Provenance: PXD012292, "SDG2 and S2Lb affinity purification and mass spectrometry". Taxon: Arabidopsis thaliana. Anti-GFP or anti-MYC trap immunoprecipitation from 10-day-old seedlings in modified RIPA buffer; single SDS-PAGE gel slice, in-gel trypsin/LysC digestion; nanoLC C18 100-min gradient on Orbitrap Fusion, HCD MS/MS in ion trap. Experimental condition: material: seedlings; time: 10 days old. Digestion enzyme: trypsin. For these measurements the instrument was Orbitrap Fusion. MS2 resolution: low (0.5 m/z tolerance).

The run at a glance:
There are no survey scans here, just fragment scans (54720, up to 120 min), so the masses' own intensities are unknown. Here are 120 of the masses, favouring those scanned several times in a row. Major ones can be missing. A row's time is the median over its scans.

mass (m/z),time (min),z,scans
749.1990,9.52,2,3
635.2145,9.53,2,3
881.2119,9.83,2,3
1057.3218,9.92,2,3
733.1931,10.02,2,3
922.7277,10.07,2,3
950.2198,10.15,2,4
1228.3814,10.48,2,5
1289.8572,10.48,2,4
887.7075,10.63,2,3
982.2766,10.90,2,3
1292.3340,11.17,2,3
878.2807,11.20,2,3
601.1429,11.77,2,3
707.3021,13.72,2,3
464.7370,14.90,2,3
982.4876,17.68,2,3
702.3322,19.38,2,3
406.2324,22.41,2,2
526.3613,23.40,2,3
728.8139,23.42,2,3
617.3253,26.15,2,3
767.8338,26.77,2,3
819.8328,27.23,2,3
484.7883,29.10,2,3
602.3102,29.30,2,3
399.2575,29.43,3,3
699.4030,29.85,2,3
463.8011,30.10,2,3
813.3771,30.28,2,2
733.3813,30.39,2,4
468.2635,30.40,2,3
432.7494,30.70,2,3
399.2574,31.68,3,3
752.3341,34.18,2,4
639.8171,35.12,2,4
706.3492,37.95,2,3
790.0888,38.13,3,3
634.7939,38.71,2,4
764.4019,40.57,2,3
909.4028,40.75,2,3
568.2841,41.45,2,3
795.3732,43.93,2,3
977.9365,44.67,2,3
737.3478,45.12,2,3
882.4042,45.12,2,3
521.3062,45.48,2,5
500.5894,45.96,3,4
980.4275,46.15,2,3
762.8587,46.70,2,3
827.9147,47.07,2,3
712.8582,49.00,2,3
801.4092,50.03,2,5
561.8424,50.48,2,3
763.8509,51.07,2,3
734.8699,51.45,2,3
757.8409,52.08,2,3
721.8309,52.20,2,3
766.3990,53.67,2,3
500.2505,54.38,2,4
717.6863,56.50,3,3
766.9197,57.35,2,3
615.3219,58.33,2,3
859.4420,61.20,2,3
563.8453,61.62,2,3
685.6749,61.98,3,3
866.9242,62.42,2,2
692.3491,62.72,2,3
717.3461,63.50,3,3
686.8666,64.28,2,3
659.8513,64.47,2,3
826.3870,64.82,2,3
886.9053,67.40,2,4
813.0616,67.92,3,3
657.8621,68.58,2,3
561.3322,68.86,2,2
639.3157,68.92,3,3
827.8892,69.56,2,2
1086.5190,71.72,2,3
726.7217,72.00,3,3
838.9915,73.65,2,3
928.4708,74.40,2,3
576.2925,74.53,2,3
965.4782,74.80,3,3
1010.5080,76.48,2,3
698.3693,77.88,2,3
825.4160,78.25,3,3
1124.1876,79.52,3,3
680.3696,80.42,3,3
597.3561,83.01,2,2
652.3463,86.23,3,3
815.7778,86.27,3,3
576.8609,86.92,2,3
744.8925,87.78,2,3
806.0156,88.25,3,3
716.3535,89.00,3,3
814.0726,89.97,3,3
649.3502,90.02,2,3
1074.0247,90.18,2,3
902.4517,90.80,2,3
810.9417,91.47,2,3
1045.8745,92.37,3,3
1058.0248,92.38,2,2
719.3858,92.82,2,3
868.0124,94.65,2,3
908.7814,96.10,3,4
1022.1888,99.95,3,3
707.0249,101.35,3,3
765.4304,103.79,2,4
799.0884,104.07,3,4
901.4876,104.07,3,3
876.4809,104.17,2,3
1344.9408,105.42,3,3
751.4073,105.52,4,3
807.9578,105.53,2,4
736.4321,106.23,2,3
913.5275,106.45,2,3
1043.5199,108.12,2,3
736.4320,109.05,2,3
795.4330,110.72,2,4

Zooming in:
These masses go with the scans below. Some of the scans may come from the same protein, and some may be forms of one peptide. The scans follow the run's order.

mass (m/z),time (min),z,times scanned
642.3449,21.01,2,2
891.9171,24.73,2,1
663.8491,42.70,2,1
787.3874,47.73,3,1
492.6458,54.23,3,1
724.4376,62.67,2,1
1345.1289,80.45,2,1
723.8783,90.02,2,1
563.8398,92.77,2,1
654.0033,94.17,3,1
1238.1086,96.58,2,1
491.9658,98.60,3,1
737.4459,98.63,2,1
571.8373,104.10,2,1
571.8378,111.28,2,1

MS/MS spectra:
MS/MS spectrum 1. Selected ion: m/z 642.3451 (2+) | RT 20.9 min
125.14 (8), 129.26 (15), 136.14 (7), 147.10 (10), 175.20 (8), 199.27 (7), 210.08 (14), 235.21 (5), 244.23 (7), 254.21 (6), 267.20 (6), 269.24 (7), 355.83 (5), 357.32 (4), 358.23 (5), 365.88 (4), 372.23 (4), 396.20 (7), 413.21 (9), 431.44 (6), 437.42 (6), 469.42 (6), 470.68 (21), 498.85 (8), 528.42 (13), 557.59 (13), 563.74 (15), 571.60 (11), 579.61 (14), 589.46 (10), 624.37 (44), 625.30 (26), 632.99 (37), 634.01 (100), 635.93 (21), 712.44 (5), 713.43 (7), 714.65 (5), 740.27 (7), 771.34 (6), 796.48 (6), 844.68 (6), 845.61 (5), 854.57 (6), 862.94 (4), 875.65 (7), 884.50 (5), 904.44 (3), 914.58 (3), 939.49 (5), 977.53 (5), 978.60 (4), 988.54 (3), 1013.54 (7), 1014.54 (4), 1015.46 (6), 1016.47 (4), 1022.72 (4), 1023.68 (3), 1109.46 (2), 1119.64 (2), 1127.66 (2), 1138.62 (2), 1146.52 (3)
Top hit: unknown

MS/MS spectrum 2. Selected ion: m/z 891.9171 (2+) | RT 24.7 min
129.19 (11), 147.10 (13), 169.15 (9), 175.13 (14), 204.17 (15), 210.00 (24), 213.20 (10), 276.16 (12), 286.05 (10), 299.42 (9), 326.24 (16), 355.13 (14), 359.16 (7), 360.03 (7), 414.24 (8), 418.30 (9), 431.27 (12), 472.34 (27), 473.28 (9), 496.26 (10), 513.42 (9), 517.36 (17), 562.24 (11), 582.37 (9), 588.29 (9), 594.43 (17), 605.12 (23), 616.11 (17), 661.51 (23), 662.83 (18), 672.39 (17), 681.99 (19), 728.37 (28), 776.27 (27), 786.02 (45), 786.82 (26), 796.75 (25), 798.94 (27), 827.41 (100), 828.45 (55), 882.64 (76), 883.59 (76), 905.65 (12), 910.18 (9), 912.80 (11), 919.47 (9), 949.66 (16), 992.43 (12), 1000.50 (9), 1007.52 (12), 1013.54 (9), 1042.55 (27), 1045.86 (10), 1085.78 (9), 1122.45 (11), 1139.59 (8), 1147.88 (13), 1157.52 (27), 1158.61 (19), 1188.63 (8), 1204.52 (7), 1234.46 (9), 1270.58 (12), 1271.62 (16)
Top hit: LVDNAIDHEDNEAATR - 99%
Protein: UPF0496 protein At3g28270 (At3g28270, Q9LHD9)
Interpreted peaks:
129.19 11 unassigned
147.10 13 unassigned
169.15 9 unassigned
175.13 14 y1
204.17 15 unassigned
210.00 24 unassigned
213.20 10 b2
276.16 12 y2
286.05 10 unassigned
299.42 9 unassigned
326.24 16 unassigned
355.13 14 unassigned
359.16 7 unassigned
360.03 7 unassigned
414.24 8 a4
418.30 9 y4
431.27 12 unassigned
472.34 27 unassigned
473.28 9 unassigned
496.26 10 b5-NH3
513.42 9 b5
517.36 17 unassigned
562.24 11 unassigned
582.37 9 unassigned
588.29 9 unassigned
594.43 17 unassigned
605.12 23 unassigned
616.11 17 unassigned
661.51 23 y6
662.83 18 unassigned
672.39 17 unassigned
681.99 19 unassigned
728.37 28 y13(2+)
776.27 27 y7
786.02 45 y14(2+)
786.82 26 unassigned
796.75 25 unassigned
798.94 27 unassigned
827.41 100 unassigned
828.45 55 unassigned
882.64 76 precursor-H2O(2+)
883.59 76 unassigned
905.65 12 y8
910.18 9 unassigned
912.80 11 unassigned
919.47 9 unassigned
949.66 16 unassigned
992.43 12 unassigned
1000.50 9 unassigned
1007.52 12 b9
1013.54 9 unassigned
1042.55 27 y9
1045.86 10 unassigned
1085.78 9 unassigned
1122.45 11 b10
1139.59 8 y10-H2O
1147.88 13 unassigned
1157.52 27 y10
1158.61 19 y10 13C
1188.63 8 unassigned
1204.52 7 unassigned
1234.46 9 unassigned
1270.58 12 y11
1271.62 16 unassigned

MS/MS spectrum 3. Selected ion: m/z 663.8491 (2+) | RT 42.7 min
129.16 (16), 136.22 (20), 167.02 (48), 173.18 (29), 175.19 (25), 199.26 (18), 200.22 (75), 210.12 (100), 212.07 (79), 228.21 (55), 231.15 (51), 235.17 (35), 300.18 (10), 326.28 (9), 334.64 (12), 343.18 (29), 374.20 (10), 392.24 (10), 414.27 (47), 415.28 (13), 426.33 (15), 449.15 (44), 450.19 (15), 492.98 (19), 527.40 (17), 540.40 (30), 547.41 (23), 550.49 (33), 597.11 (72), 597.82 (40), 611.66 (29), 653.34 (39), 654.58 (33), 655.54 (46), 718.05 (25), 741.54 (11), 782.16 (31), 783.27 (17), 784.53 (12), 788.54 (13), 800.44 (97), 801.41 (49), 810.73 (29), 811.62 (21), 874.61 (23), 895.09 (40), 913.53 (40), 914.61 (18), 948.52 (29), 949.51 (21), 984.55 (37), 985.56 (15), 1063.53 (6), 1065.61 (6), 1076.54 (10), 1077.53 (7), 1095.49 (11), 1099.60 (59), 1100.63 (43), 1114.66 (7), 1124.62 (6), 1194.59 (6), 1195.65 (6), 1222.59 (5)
Top hit: NLDAIFINHNR - 99%
Protein: Leucine-rich repeat extensin-like protein 4 (LRX4, Q9LHF1)
Interpreted peaks:
129.16 16 unassigned
136.22 20 unassigned
167.02 48 unassigned
173.18 29 unassigned
175.19 25 y1
199.26 18 unassigned
200.22 75 a2
210.12 100 b2-H2O
212.07 79 unassigned
228.21 55 b2
231.15 51 unassigned
235.17 35 unassigned
300.18 10 unassigned
326.28 9 b3-NH3
334.64 12 unassigned
343.18 29 b3
374.20 10 unassigned
392.24 10 unassigned
414.27 47 b4
415.28 13 b4 13C
426.33 15 y3
449.15 44 unassigned
450.19 15 unassigned
492.98 19 y8(2+)
527.40 17 b5
540.40 30 y4
547.41 23 unassigned
550.49 33 y9(2+)
597.11 72 unassigned
597.82 40 unassigned
611.66 29 unassigned
653.34 39 y5
654.58 33 unassigned
655.54 46 unassigned
718.05 25 unassigned
741.54 11 unassigned
782.16 31 unassigned
783.27 17 unassigned
784.53 12 unassigned
788.54 13 unassigned
800.44 97 y6
801.41 49 y6 13C
810.73 29 unassigned
811.62 21 unassigned
874.61 23 unassigned
895.09 40 unassigned
913.53 40 y7
914.61 18 y7 13C
948.52 29 unassigned
949.51 21 unassigned
984.55 37 y8
985.56 15 y8 13C
1063.53 6 unassigned
1065.61 6 unassigned
1076.54 10 unassigned
1077.53 7 unassigned
1095.49 11 unassigned
1099.60 59 y9
1100.63 43 y9 13C
1114.66 7 unassigned
1124.62 6 a10
1194.59 6 y10-H2O
1195.65 6 y10-NH3
1222.59 5 unassigned

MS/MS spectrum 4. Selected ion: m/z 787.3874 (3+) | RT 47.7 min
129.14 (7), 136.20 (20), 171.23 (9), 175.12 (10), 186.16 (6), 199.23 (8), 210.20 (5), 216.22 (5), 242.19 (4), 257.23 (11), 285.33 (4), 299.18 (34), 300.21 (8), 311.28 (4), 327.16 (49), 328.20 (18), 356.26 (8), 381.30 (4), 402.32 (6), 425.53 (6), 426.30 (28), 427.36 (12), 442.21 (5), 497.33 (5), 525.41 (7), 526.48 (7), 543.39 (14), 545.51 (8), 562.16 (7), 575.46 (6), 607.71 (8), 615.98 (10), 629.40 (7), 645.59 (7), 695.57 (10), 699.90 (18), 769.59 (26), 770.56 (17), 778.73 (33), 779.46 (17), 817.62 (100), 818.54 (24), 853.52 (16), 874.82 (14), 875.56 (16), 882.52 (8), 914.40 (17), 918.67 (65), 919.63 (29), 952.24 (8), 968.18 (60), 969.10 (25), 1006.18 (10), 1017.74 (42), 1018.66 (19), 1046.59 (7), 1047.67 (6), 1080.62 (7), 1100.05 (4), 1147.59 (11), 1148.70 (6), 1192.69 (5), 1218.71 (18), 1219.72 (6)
Top hit: YYVVSDPNDDNPVNPKPGTLR - 90%
Protein: Probable pectate lyase 20 (At5g48900, Q93WF1)
Interpreted peaks:
129.14 7 unassigned
136.20 20 imm(Y)
171.23 9 unassigned
175.12 10 y1
186.16 6 unassigned
199.23 8 unassigned
210.20 5 unassigned
216.22 5 unassigned
242.19 4 unassigned
257.23 11 unassigned
285.33 4 unassigned
299.18 34 a2
300.21 8 unassigned
311.28 4 unassigned
327.16 49 b2
328.20 18 unassigned
356.26 8 unassigned
381.30 4 unassigned
402.32 6 unassigned
425.53 6 unassigned
426.30 28 b3
427.36 12 unassigned
442.21 5 unassigned
497.33 5 a4
525.41 7 unassigned
526.48 7 unassigned
543.39 14 y5
545.51 8 y15(3+)
562.16 7 unassigned
575.46 6 unassigned
607.71 8 unassigned
615.98 10 unassigned
629.40 7 unassigned
645.59 7 unassigned
695.57 10 unassigned
699.90 18 unassigned
769.59 26 unassigned
770.56 17 unassigned
778.73 33 unassigned
779.46 17 unassigned
817.62 100 y15(2+)
818.54 24 unassigned
853.52 16 unassigned
874.82 14 y16(2+)
875.56 16 unassigned
882.52 8 y8
914.40 17 unassigned
918.67 65 y17(2+)
919.63 29 unassigned
952.24 8 unassigned
968.18 60 y18(2+)
969.10 25 unassigned
1006.18 10 unassigned
1017.74 42 y19(2+)
1018.66 19 unassigned
1046.59 7 unassigned
1047.67 6 unassigned
1080.62 7 unassigned
1100.05 4 unassigned
1147.59 11 unassigned
1148.70 6 unassigned
1192.69 5 y11
1218.71 18 unassigned
1219.72 6 unassigned

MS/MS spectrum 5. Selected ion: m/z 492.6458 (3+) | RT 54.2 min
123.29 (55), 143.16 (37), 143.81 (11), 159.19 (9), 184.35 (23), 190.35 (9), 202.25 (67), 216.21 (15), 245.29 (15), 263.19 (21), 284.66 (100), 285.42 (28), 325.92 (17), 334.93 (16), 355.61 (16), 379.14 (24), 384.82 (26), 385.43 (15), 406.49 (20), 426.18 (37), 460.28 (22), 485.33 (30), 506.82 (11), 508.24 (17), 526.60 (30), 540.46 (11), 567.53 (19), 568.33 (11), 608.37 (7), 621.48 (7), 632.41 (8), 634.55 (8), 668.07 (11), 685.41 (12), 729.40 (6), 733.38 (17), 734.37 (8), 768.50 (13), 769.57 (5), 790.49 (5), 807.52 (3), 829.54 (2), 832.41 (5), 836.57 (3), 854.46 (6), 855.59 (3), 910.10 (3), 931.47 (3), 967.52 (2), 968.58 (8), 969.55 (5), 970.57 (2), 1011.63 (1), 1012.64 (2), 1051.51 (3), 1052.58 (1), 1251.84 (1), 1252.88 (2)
Top hit: no confident match

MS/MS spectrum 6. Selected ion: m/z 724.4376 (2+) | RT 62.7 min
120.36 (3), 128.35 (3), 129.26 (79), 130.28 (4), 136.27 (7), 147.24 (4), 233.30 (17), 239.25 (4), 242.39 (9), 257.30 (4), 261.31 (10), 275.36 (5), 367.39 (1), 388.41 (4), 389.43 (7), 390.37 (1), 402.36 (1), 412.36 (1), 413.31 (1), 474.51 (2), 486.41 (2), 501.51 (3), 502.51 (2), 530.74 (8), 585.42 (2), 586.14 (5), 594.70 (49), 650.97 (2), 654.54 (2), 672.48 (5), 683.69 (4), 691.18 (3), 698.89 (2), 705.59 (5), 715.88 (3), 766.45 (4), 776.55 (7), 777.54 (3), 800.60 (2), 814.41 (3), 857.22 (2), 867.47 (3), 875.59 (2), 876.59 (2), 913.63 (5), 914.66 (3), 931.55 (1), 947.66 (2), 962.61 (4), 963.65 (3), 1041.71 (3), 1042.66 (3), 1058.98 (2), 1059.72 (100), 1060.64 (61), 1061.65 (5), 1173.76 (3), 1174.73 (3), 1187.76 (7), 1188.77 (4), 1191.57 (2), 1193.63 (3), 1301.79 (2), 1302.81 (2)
Top hit: FLKPSVAGFLLQK - 99%
Protein: Phosphoglycerate kinase 1, chloroplastic (PGK1, Q9LD57) (or a close relative)
Interpreted peaks:
120.36 3 unassigned
128.35 3 unassigned
129.26 79 y1-H2O
130.28 4 unassigned
136.27 7 unassigned
147.24 4 y1
233.30 17 a2
239.25 4 unassigned
242.39 9 y4-H2O(2+)
257.30 4 y2-H2O
261.31 10 b2
275.36 5 y2
367.39 1 unassigned
388.41 4 y3
389.43 7 b3
390.37 1 b3 13C
402.36 1 unassigned
412.36 1 unassigned
413.31 1 unassigned
474.51 2 unassigned
486.41 2 b4
501.51 3 y4
502.51 2 unassigned
530.74 8 unassigned
585.42 2 unassigned
586.14 5 unassigned
594.70 49 y11(2+)
650.97 2 unassigned
654.54 2 b6-H2O
672.48 5 b6
683.69 4 unassigned
691.18 3 unassigned
698.89 2 unassigned
705.59 5 y6
715.88 3 unassigned
766.45 4 unassigned
776.55 7 y7
777.54 3 y7 13C
800.60 2 b8
814.41 3 unassigned
857.22 2 unassigned
867.47 3 unassigned
875.59 2 y8
876.59 2 y8 13C
913.63 5 unassigned
914.66 3 unassigned
931.55 1 unassigned
947.66 2 b9
962.61 4 y9
963.65 3 y9 13C
1041.71 3 y10-H2O
1042.66 3 unassigned
1058.98 2 unassigned
1059.72 100 y10
1060.64 61 unassigned
1061.65 5 unassigned
1173.76 3 b11
1174.73 3 unassigned
1187.76 7 y11
1188.77 4 y11 13C
1191.57 2 unassigned
1193.63 3 unassigned
1301.79 2 b12
1302.81 2 b12 13C

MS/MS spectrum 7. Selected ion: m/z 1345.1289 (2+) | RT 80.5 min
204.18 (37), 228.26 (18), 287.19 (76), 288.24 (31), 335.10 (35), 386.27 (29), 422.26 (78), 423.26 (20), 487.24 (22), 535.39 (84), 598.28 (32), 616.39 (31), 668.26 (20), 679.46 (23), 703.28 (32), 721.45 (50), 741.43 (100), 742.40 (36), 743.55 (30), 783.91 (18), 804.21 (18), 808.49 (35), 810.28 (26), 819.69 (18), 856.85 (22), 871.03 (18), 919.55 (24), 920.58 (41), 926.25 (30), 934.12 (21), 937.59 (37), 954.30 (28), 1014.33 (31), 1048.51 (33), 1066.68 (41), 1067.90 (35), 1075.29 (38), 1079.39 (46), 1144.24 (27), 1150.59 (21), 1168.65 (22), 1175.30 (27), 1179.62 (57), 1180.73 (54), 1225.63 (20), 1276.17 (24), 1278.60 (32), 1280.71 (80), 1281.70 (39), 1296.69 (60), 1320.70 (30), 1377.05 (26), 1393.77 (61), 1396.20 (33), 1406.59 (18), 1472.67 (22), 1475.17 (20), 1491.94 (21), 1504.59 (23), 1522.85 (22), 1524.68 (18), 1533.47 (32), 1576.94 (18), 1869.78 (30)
Top hit: SAQVTESTDFTELTNQESWLSSTK - 99%
Protein: ATP-citrate synthase alpha chain protein 3 (ACLA-3, O80526)
Interpreted peaks:
204.18 37 unassigned
228.26 18 unassigned
287.19 76 b3
288.24 31 unassigned
335.10 35 y3
386.27 29 b4
422.26 78 y4
423.26 20 y4 13C
487.24 22 b5
535.39 84 y5
598.28 32 b6-H2O
616.39 31 b6
668.26 20 unassigned
679.46 23 unassigned
703.28 32 b7
721.45 50 y6
741.43 100 unassigned
742.40 36 unassigned
743.55 30 unassigned
783.91 18 unassigned
804.21 18 unassigned
808.49 35 y7
810.28 26 unassigned
819.69 18 unassigned
856.85 22 unassigned
871.03 18 unassigned
919.55 24 b9 or y8-H2O
920.58 41 unassigned
926.25 30 unassigned
934.12 21 unassigned
937.59 37 y8
954.30 28 unassigned
1014.33 31 unassigned
1048.51 33 b10-H2O
1066.68 41 b10
1067.90 35 unassigned
1075.29 38 unassigned
1079.39 46 unassigned
1144.24 27 unassigned
1150.59 21 b11-NH3
1168.65 22 unassigned
1175.30 27 unassigned
1179.62 57 y10
1180.73 54 y10 13C
1225.63 20 unassigned
1276.17 24 unassigned
1278.60 32 b12-H2O
1280.71 80 y11
1281.70 39 y11 13C
1296.69 60 b12
1320.70 30 unassigned
1377.05 26 unassigned
1393.77 61 y12
1396.20 33 unassigned
1406.59 18 unassigned
1472.67 22 unassigned
1475.17 20 unassigned
1491.94 21 unassigned
1504.59 23 unassigned
1522.85 22 y13
1524.68 18 unassigned
1533.47 32 unassigned
1576.94 18 unassigned
1869.78 30 unassigned

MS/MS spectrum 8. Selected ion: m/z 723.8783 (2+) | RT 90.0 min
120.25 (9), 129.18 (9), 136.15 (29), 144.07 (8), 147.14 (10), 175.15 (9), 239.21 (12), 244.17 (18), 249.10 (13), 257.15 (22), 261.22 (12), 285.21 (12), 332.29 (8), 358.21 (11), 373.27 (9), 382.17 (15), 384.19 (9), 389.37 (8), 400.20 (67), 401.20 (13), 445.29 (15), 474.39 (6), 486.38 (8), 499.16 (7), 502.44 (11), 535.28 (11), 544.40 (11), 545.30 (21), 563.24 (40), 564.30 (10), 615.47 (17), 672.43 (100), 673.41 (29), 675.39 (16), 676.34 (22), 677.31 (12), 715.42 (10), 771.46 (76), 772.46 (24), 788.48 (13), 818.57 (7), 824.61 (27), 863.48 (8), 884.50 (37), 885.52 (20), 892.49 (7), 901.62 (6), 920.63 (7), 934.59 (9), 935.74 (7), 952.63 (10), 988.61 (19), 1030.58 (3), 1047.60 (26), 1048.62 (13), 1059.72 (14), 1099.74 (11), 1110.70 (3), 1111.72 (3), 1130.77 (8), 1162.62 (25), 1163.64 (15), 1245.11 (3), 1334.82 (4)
Top hit: [Acetyl]-ELDYLVGAVSNPK - 90%
Protein: Phosphoglycerate kinase 1, chloroplastic (PGK1, Q9LD57) (or a close relative)
Interpreted peaks:
120.25 9 unassigned
129.18 9 y1-H2O
136.15 29 imm(Y)
144.07 8 a1
147.14 10 y1
175.15 9 unassigned
239.21 12 unassigned
244.17 18 y2
249.10 13 unassigned
257.15 22 a2
261.22 12 unassigned
285.21 12 b2
332.29 8 unassigned
358.21 11 y3
373.27 9 unassigned
382.17 15 b3-H2O
384.19 9 unassigned
389.37 8 unassigned
400.20 67 b3
401.20 13 b3 13C
445.29 15 y4
474.39 6 unassigned
486.38 8 unassigned
499.16 7 unassigned
502.44 11 unassigned
535.28 11 a4
544.40 11 y5
545.30 21 b4-H2O
563.24 40 b4
564.30 10 b4 13C
615.47 17 y6
672.43 100 y7
673.41 29 y7 13C
675.39 16 unassigned
676.34 22 b5
677.31 12 b5 13C
715.42 10 unassigned
771.46 76 y8
772.46 24 y8 13C
788.48 13 unassigned
818.57 7 unassigned
824.61 27 unassigned
863.48 8 unassigned
884.50 37 y9
885.52 20 y9 13C
892.49 7 unassigned
901.62 6 unassigned
920.63 7 unassigned
934.59 9 unassigned
935.74 7 unassigned
952.63 10 unassigned
988.61 19 unassigned
1030.58 3 y10-NH3
1047.60 26 y10
1048.62 13 y10 13C
1059.72 14 unassigned
1099.74 11 unassigned
1110.70 3 unassigned
1111.72 3 unassigned
1130.77 8 unassigned
1162.62 25 y11
1163.64 15 y11 13C
1245.11 3 unassigned
1334.82 4 unassigned

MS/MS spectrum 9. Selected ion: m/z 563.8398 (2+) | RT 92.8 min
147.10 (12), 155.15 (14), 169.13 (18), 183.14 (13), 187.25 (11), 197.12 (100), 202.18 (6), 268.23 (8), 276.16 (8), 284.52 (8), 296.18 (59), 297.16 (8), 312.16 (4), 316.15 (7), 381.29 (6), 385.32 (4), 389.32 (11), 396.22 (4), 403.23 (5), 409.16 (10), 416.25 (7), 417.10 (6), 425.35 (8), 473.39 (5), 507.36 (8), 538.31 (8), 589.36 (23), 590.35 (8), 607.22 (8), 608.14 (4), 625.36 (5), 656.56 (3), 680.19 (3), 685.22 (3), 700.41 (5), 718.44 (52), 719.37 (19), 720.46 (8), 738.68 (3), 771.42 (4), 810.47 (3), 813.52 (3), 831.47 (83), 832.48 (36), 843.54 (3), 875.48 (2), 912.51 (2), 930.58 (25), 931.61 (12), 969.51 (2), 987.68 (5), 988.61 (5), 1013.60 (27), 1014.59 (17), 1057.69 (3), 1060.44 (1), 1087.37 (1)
Top hit: [Delta:H(2)C(2)]-IGVIESLLEK - 80%; or something unlisted - 20%
Protein: Phosphoglycerate kinase 1, chloroplastic (PGK1, Q9LD57) (or a close relative), if the peptide is right
Interpreted peaks:
147.10 12 y1
155.15 14 unassigned
169.13 18 a2
183.14 13 unassigned
187.25 11 unassigned
197.12 100 b2
202.18 6 unassigned
268.23 8 a3
276.16 8 y2
284.52 8 unassigned
296.18 59 b3
297.16 8 unassigned
312.16 4 unassigned
316.15 7 unassigned
381.29 6 a4
385.32 4 unassigned
389.32 11 y3
396.22 4 unassigned
403.23 5 unassigned
409.16 10 b4
416.25 7 y7(2+)
417.10 6 unassigned
425.35 8 unassigned
473.39 5 unassigned
507.36 8 unassigned
538.31 8 b5
589.36 23 y5
590.35 8 y5 13C
607.22 8 unassigned
608.14 4 unassigned
625.36 5 b6
656.56 3 unassigned
680.19 3 unassigned
685.22 3 unassigned
700.41 5 y6-H2O
718.44 52 y6
719.37 19 y6 13C
720.46 8 unassigned
738.68 3 unassigned
771.42 4 unassigned
810.47 3 unassigned
813.52 3 y7-H2O
831.47 83 y7
832.48 36 y7 13C
843.54 3 unassigned
875.48 2 unassigned
912.51 2 y8-H2O
930.58 25 y8
931.61 12 y8 13C
969.51 2 y9-H2O
987.68 5 y9
988.61 5 unassigned
1013.60 27 unassigned
1014.59 17 unassigned
1057.69 3 unassigned
1060.44 1 unassigned
1087.37 1 unassigned

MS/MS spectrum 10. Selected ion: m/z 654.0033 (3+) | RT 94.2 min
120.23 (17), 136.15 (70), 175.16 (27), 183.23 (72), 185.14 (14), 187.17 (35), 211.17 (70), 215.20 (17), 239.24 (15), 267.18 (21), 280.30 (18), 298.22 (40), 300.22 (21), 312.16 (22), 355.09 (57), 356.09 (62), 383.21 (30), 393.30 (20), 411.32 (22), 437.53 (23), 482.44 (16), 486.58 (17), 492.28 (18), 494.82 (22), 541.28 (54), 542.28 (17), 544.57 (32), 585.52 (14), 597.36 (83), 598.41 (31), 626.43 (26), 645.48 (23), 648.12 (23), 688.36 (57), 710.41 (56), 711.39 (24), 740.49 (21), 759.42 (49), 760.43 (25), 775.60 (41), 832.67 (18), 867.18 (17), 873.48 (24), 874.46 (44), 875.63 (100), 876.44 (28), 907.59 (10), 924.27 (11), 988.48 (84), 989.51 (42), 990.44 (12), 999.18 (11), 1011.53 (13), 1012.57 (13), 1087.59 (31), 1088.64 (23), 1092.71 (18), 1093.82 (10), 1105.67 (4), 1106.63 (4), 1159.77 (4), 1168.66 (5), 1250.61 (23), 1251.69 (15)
Top hit: [Delta:H(2)C(2)]-LASLADLYVNDAFGTAHR - 85%; or something unlisted - 15%
Protein: Phosphoglycerate kinase 1, chloroplastic (PGK1, Q9LD57) (or a close relative)
Interpreted peaks:
120.23 17 imm(F)
136.15 70 imm(Y)
175.16 27 y1
183.23 72 a2
185.14 14 unassigned
187.17 35 unassigned
211.17 70 b2
215.20 17 unassigned
239.24 15 unassigned
267.18 21 unassigned
280.30 18 unassigned
298.22 40 b3
300.22 21 unassigned
312.16 22 y2
355.09 57 unassigned
356.09 62 unassigned
383.21 30 y3
393.30 20 b4-H2O
411.32 22 b4
437.53 23 unassigned
482.44 16 b5
486.58 17 unassigned
492.28 18 unassigned
494.82 22 y9(2+)
541.28 54 y5
542.28 17 y5 13C
544.57 32 y10(2+)
585.52 14 unassigned
597.36 83 b6
598.41 31 b6 13C
626.43 26 unassigned
645.48 23 unassigned
648.12 23 precursor-H2O(3+)
688.36 57 y6
710.41 56 b7 or b13(2+)
711.39 24 unassigned
740.49 21 unassigned
759.42 49 y7
760.43 25 y7 13C
775.60 41 y14(2+)
832.67 18 unassigned
867.18 17 unassigned
873.48 24 b8
874.46 44 y8
875.63 100 y16(2+)
876.44 28 unassigned
907.59 10 unassigned
924.27 11 unassigned
988.48 84 y9
989.51 42 y9 13C
990.44 12 unassigned
999.18 11 unassigned
1011.53 13 unassigned
1012.57 13 unassigned
1087.59 31 y10
1088.64 23 y10 13C
1092.71 18 unassigned
1093.82 10 unassigned
1105.67 4 unassigned
1106.63 4 unassigned
1159.77 4 unassigned
1168.66 5 unassigned
1250.61 23 y11
1251.69 15 y11 13C

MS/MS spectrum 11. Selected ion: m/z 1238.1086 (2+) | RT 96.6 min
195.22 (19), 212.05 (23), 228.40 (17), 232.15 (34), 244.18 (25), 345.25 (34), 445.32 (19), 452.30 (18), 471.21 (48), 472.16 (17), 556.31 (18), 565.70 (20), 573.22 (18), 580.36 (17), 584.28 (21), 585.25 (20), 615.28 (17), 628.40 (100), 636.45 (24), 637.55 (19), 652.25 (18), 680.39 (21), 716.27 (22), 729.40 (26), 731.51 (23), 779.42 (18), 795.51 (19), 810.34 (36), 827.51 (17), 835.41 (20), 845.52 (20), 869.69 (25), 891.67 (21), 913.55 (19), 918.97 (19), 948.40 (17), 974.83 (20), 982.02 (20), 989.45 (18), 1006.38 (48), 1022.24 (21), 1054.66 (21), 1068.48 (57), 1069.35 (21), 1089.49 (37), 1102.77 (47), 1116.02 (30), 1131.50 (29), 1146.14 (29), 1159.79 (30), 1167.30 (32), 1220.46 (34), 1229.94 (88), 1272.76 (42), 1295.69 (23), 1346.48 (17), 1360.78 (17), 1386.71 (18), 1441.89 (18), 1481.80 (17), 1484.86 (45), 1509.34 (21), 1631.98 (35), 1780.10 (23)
Top hit: NLNEIIFMNNGLNSC[Carbamidomethyl]LPADIGR - 90%
Protein: Leucine-rich repeat extensin-like protein 4 (LRX4, Q9LHF1)
Interpreted peaks:
195.22 19 unassigned
212.05 23 unassigned
228.40 17 b2
232.15 34 y2
244.18 25 unassigned
345.25 34 y3
445.32 19 unassigned
452.30 18 unassigned
471.21 48 b4
472.16 17 b4 13C
556.31 18 a5
565.70 20 unassigned
573.22 18 unassigned
580.36 17 unassigned
584.28 21 b5
585.25 20 unassigned
615.28 17 unassigned
628.40 100 y6
636.45 24 unassigned
637.55 19 unassigned
652.25 18 unassigned
680.39 21 b6-NH3
716.27 22 unassigned
729.40 26 unassigned
731.51 23 unassigned
779.42 18 unassigned
795.51 19 unassigned
810.34 36 unassigned
827.51 17 b7-NH3
835.41 20 unassigned
845.52 20 unassigned
869.69 25 unassigned
891.67 21 unassigned
913.55 19 unassigned
918.97 19 unassigned
948.40 17 unassigned
974.83 20 unassigned
982.02 20 unassigned
989.45 18 unassigned
1006.38 48 unassigned
1022.24 21 unassigned
1054.66 21 unassigned
1068.48 57 unassigned
1069.35 21 unassigned
1089.49 37 b9
1102.77 47 y10
1116.02 30 unassigned
1131.50 29 unassigned
1146.14 29 unassigned
1159.79 30 unassigned
1167.30 32 unassigned
1220.46 34 unassigned
1229.94 88 precursor-NH3(2+)
1272.76 42 y12
1295.69 23 unassigned
1346.48 17 unassigned
1360.78 17 unassigned
1386.71 18 y13
1441.89 18 unassigned
1481.80 17 unassigned
1484.86 45 unassigned
1509.34 21 unassigned
1631.98 35 y15
1780.10 23 unassigned

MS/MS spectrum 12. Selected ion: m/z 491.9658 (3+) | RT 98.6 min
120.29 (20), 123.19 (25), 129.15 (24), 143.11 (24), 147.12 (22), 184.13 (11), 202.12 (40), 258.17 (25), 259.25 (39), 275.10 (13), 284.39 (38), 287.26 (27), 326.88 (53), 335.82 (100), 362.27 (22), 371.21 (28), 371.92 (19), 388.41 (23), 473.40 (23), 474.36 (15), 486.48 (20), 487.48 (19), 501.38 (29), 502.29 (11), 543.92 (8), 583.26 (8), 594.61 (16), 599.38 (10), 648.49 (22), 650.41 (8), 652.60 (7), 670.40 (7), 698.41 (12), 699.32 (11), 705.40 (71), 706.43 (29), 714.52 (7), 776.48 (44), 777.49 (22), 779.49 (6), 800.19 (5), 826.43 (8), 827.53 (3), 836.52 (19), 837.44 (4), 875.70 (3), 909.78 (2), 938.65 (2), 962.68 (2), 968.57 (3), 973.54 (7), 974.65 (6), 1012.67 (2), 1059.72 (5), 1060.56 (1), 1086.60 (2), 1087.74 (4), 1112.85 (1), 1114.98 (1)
Against scan 6, the neutral mass is about 26.01 Da heavier. Shared peaks include scan 6's y3, y4, y6, y7, y8, y9, y10 and y11(2+). Shifted by that mass: that scan's b2 to 287.26, b6 to 698.41, b8 to 826.43, b9 to 973.54.
Top hit: [Delta:H(2)C(2)]-FLKPSVAGFLLQK - 75%; or something unlisted - 25%
Protein: Phosphoglycerate kinase 1, chloroplastic (PGK1, Q9LD57) (or a close relative), if the peptide is right
Interpreted peaks:
120.29 20 imm(F)
123.19 25 unassigned
129.15 24 y1-H2O
143.11 24 unassigned
147.12 22 y1
184.13 11 unassigned
202.12 40 unassigned
258.17 25 y2-NH3
259.25 39 a2
275.10 13 y2
284.39 38 unassigned
287.26 27 b2
326.88 53 unassigned
335.82 100 unassigned
362.27 22 unassigned
371.21 28 y3-NH3
371.92 19 unassigned
388.41 23 y3
473.40 23 unassigned
474.36 15 unassigned
486.48 20 unassigned
487.48 19 unassigned
501.38 29 y4
502.29 11 y4 13C
543.92 8 b10(2+)
583.26 8 unassigned
594.61 16 y11(2+)
599.38 10 b5
648.49 22 y5
650.41 8 unassigned
652.60 7 unassigned
670.40 7 unassigned
698.41 12 b6
699.32 11 unassigned
705.40 71 y6
706.43 29 y6 13C
714.52 7 unassigned
776.48 44 y7
777.49 22 y7 13C
779.49 6 unassigned
800.19 5 unassigned
826.43 8 b8
827.53 3 b8 13C
836.52 19 unassigned
837.44 4 unassigned
875.70 3 y8
909.78 2 unassigned
938.65 2 unassigned
962.68 2 y9
968.57 3 unassigned
973.54 7 b9
974.65 6 unassigned
1012.67 2 unassigned
1059.72 5 y10
1060.56 1 y10 13C
1086.60 2 b10
1087.74 4 unassigned
1112.85 1 unassigned
1114.98 1 unassigned

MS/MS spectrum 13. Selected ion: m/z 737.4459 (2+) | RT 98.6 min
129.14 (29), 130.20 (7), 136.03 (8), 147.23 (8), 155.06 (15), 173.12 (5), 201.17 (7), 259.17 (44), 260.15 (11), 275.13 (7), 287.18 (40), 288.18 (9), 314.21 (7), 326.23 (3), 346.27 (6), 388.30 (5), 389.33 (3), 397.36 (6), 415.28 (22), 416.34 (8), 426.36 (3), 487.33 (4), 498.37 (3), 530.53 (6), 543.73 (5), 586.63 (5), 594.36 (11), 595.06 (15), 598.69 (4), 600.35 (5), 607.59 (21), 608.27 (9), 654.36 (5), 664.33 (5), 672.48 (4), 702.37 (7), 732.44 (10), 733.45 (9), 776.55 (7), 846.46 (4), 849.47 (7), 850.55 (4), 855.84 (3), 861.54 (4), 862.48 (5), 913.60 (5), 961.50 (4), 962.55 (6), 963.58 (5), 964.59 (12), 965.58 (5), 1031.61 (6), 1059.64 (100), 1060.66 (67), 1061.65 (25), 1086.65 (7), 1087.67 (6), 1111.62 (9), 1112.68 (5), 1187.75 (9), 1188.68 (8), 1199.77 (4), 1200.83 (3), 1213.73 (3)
Against scan 6, this peptide measures about 26.02 Da heavier. Shared peaks include scan 6's y1, y2, y3, y7, y9, y10, y11 and y11(2+). Shifted by that mass: scan 6's b2 to 287.18, b3 to 415.28, b11 to 1199.77.
Top hit: [Delta:H(2)C(2)]-FLKPSVAGFLLQK - 60%; or something unlisted - 40%
Protein: Phosphoglycerate kinase 1, chloroplastic (PGK1, Q9LD57) (or a close relative), if the peptide is right
Interpreted peaks:
129.14 29 y1-H2O
130.20 7 unassigned
136.03 8 unassigned
147.23 8 y1
155.06 15 unassigned
173.12 5 unassigned
201.17 7 unassigned
259.17 44 a2
260.15 11 unassigned
275.13 7 y2
287.18 40 b2
288.18 9 unassigned
314.21 7 unassigned
326.23 3 unassigned
346.27 6 unassigned
388.30 5 y3
389.33 3 unassigned
397.36 6 b3-H2O
415.28 22 b3
416.34 8 b3 13C
426.36 3 unassigned
487.33 4 unassigned
498.37 3 unassigned
530.53 6 y10(2+)
543.73 5 unassigned
586.63 5 unassigned
594.36 11 y11(2+)
595.06 15 unassigned
598.69 4 unassigned
600.35 5 unassigned
607.59 21 unassigned
608.27 9 unassigned
654.36 5 unassigned
664.33 5 unassigned
672.48 4 unassigned
702.37 7 unassigned
732.44 10 unassigned
733.45 9 unassigned
776.55 7 y7
846.46 4 unassigned
849.47 7 unassigned
850.55 4 unassigned
855.84 3 unassigned
861.54 4 unassigned
862.48 5 unassigned
913.60 5 unassigned
961.50 4 unassigned
962.55 6 y9
963.58 5 y9 13C
964.59 12 unassigned
965.58 5 unassigned
1031.61 6 unassigned
1059.64 100 y10
1060.66 67 y10 13C
1061.65 25 unassigned
1086.65 7 b10
1087.67 6 b10 13C
1111.62 9 unassigned
1112.68 5 unassigned
1187.75 9 y11
1188.68 8 y11 13C
1199.77 4 b11
1200.83 3 b11 13C
1213.73 3 unassigned

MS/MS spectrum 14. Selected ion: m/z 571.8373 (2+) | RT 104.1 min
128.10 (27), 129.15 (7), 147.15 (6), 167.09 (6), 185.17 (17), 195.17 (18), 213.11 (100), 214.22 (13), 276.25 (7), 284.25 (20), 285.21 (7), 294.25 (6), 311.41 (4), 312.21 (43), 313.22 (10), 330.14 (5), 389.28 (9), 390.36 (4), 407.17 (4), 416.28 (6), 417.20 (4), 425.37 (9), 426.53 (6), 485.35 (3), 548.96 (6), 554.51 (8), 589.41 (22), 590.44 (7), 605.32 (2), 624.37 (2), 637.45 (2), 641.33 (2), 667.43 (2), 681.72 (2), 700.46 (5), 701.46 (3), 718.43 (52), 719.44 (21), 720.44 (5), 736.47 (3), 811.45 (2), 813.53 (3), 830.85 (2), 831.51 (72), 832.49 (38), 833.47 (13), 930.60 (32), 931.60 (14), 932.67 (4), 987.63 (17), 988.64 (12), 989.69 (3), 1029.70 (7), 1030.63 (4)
Top hit: [Acetyl]-IGVIESLLEK - 85%; or something unlisted - 15%
Protein: Phosphoglycerate kinase 1, chloroplastic (PGK1, Q9LD57) (or a close relative)
Interpreted peaks:
128.10 27 a1
129.15 7 unassigned
147.15 6 y1
167.09 6 unassigned
185.17 17 a2
195.17 18 b2-H2O
213.11 100 b2
214.22 13 unassigned
276.25 7 y2
284.25 20 a3
285.21 7 unassigned
294.25 6 b3-H2O
311.41 4 unassigned
312.21 43 b3
313.22 10 unassigned
330.14 5 unassigned
389.28 9 y3
390.36 4 unassigned
407.17 4 unassigned
416.28 6 y7(2+)
417.20 4 unassigned
425.37 9 b4
426.53 6 unassigned
485.35 3 unassigned
548.96 6 unassigned
554.51 8 b5
589.41 22 y5
590.44 7 y5 13C
605.32 2 unassigned
624.37 2 unassigned
637.45 2 unassigned
641.33 2 b6
667.43 2 unassigned
681.72 2 unassigned
700.46 5 y6-H2O
701.46 3 unassigned
718.43 52 y6
719.44 21 y6 13C
720.44 5 unassigned
736.47 3 b7-H2O
811.45 2 unassigned
813.53 3 y7-H2O
830.85 2 unassigned
831.51 72 y7
832.49 38 y7 13C
833.47 13 unassigned
930.60 32 y8
931.60 14 y8 13C
932.67 4 unassigned
987.63 17 y9
988.64 12 y9 13C
989.69 3 unassigned
1029.70 7 unassigned
1030.63 4 unassigned

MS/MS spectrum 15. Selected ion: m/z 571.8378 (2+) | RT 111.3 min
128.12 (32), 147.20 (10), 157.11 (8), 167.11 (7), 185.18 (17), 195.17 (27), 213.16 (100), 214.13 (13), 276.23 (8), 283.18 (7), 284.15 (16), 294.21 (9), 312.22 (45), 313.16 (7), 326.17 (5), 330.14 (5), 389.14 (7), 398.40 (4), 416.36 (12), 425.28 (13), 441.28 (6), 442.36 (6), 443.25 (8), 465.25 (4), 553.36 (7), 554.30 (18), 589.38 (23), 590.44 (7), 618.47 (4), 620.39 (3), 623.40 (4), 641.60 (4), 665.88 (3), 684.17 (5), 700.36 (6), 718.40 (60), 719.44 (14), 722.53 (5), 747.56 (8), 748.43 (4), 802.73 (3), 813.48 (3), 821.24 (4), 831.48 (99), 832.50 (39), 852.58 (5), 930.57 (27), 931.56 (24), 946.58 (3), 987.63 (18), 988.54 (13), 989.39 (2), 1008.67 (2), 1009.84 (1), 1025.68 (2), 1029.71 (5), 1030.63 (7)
Same precursor as scan 14, but 7 min later. Shared peaks include that scan's y2, y3, y5, y6, y7, y7(2+), y8 and y9.
Top hit: [Acetyl]-IGVIESLLEK - 85%; or something unlisted - 15%
Protein: Phosphoglycerate kinase 1, chloroplastic (PGK1, Q9LD57) (or a close relative)
Interpreted peaks:
128.12 32 a1
147.20 10 y1
157.11 8 unassigned
167.11 7 unassigned
185.18 17 a2
195.17 27 b2-H2O
213.16 100 b2
214.13 13 unassigned
276.23 8 y2
283.18 7 unassigned
284.15 16 a3
294.21 9 b3-H2O
312.22 45 b3
313.16 7 unassigned
326.17 5 unassigned
330.14 5 unassigned
389.14 7 y3
398.40 4 unassigned
416.36 12 y7(2+)
425.28 13 b4
441.28 6 unassigned
442.36 6 unassigned
443.25 8 unassigned
465.25 4 unassigned
553.36 7 unassigned
554.30 18 b5
589.38 23 y5
590.44 7 y5 13C
618.47 4 unassigned
620.39 3 unassigned
623.40 4 b6-H2O
641.60 4 unassigned
665.88 3 unassigned
684.17 5 unassigned
700.36 6 y6-H2O
718.40 60 y6
719.44 14 y6 13C
722.53 5 unassigned
747.56 8 unassigned
748.43 4 unassigned
802.73 3 unassigned
813.48 3 y7-H2O
821.24 4 unassigned
831.48 99 y7
832.50 39 y7 13C
852.58 5 unassigned
930.57 27 y8
931.56 24 unassigned
946.58 3 unassigned
987.63 18 y9
988.54 13 y9 13C
989.39 2 unassigned
1008.67 2 unassigned
1009.84 1 unassigned
1025.68 2 unassigned
1029.71 5 unassigned
1030.63 7 unassigned

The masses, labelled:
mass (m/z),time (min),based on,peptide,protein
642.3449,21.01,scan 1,not assigned,-
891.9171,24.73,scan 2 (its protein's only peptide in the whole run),LVDNAIDHEDNEAATR,At3g28270 (rests on one peptide)
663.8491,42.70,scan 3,NLDAIFINHNR,LRX4
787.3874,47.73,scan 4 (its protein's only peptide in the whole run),YYVVSDPNDDNPVNPKPGTLR,At5g48900 (rests on one peptide)
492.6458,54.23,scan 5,not assigned,-
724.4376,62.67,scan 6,FLKPSVAGFLLQK,PGK1 (or a close relative)
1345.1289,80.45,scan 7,SAQVTESTDFTELTNQESWLSSTK,ACLA-3
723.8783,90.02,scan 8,[Acetyl]-ELDYLVGAVSNPK,PGK1 (or a close relative)
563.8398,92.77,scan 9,[Delta:H(2)C(2)]-IGVIESLLEK (uncertain),"PGK1 (or a close relative), if the peptide is right"
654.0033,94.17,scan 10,[Delta:H(2)C(2)]-LASLADLYVNDAFGTAHR,PGK1 (or a close relative)
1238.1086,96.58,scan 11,NLNEIIFMNNGLNSC[Carbamidomethyl]LPADIGR,LRX4
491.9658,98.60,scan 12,[Delta:H(2)C(2)]-FLKPSVAGFLLQK (uncertain),"PGK1 (or a close relative), if the peptide is right"
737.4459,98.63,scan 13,[Delta:H(2)C(2)]-FLKPSVAGFLLQK (uncertain),"PGK1 (or a close relative), if the peptide is right"
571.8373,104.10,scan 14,[Acetyl]-IGVIESLLEK,PGK1 (or a close relative)
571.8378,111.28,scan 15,[Acetyl]-IGVIESLLEK,PGK1 (or a close relative)

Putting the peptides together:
- Scans 3 and 11: 2 peptides of Leucine-rich repeat extensin-like protein 4 (LRX4, Q9LHF1). These scans cover residues 218-228 and 265-286 of its 494 residues.
- Scans 6, 8, 10, 14 and 15: 4 peptides of Phosphoglycerate kinase 1, chloroplastic (PGK1, Q9LD57). These scans cover residues 213-230, 241-266 and 282-291 of its 481 residues. Each could also come from a close relative. Scans 9, 12 and 13 may belong here too.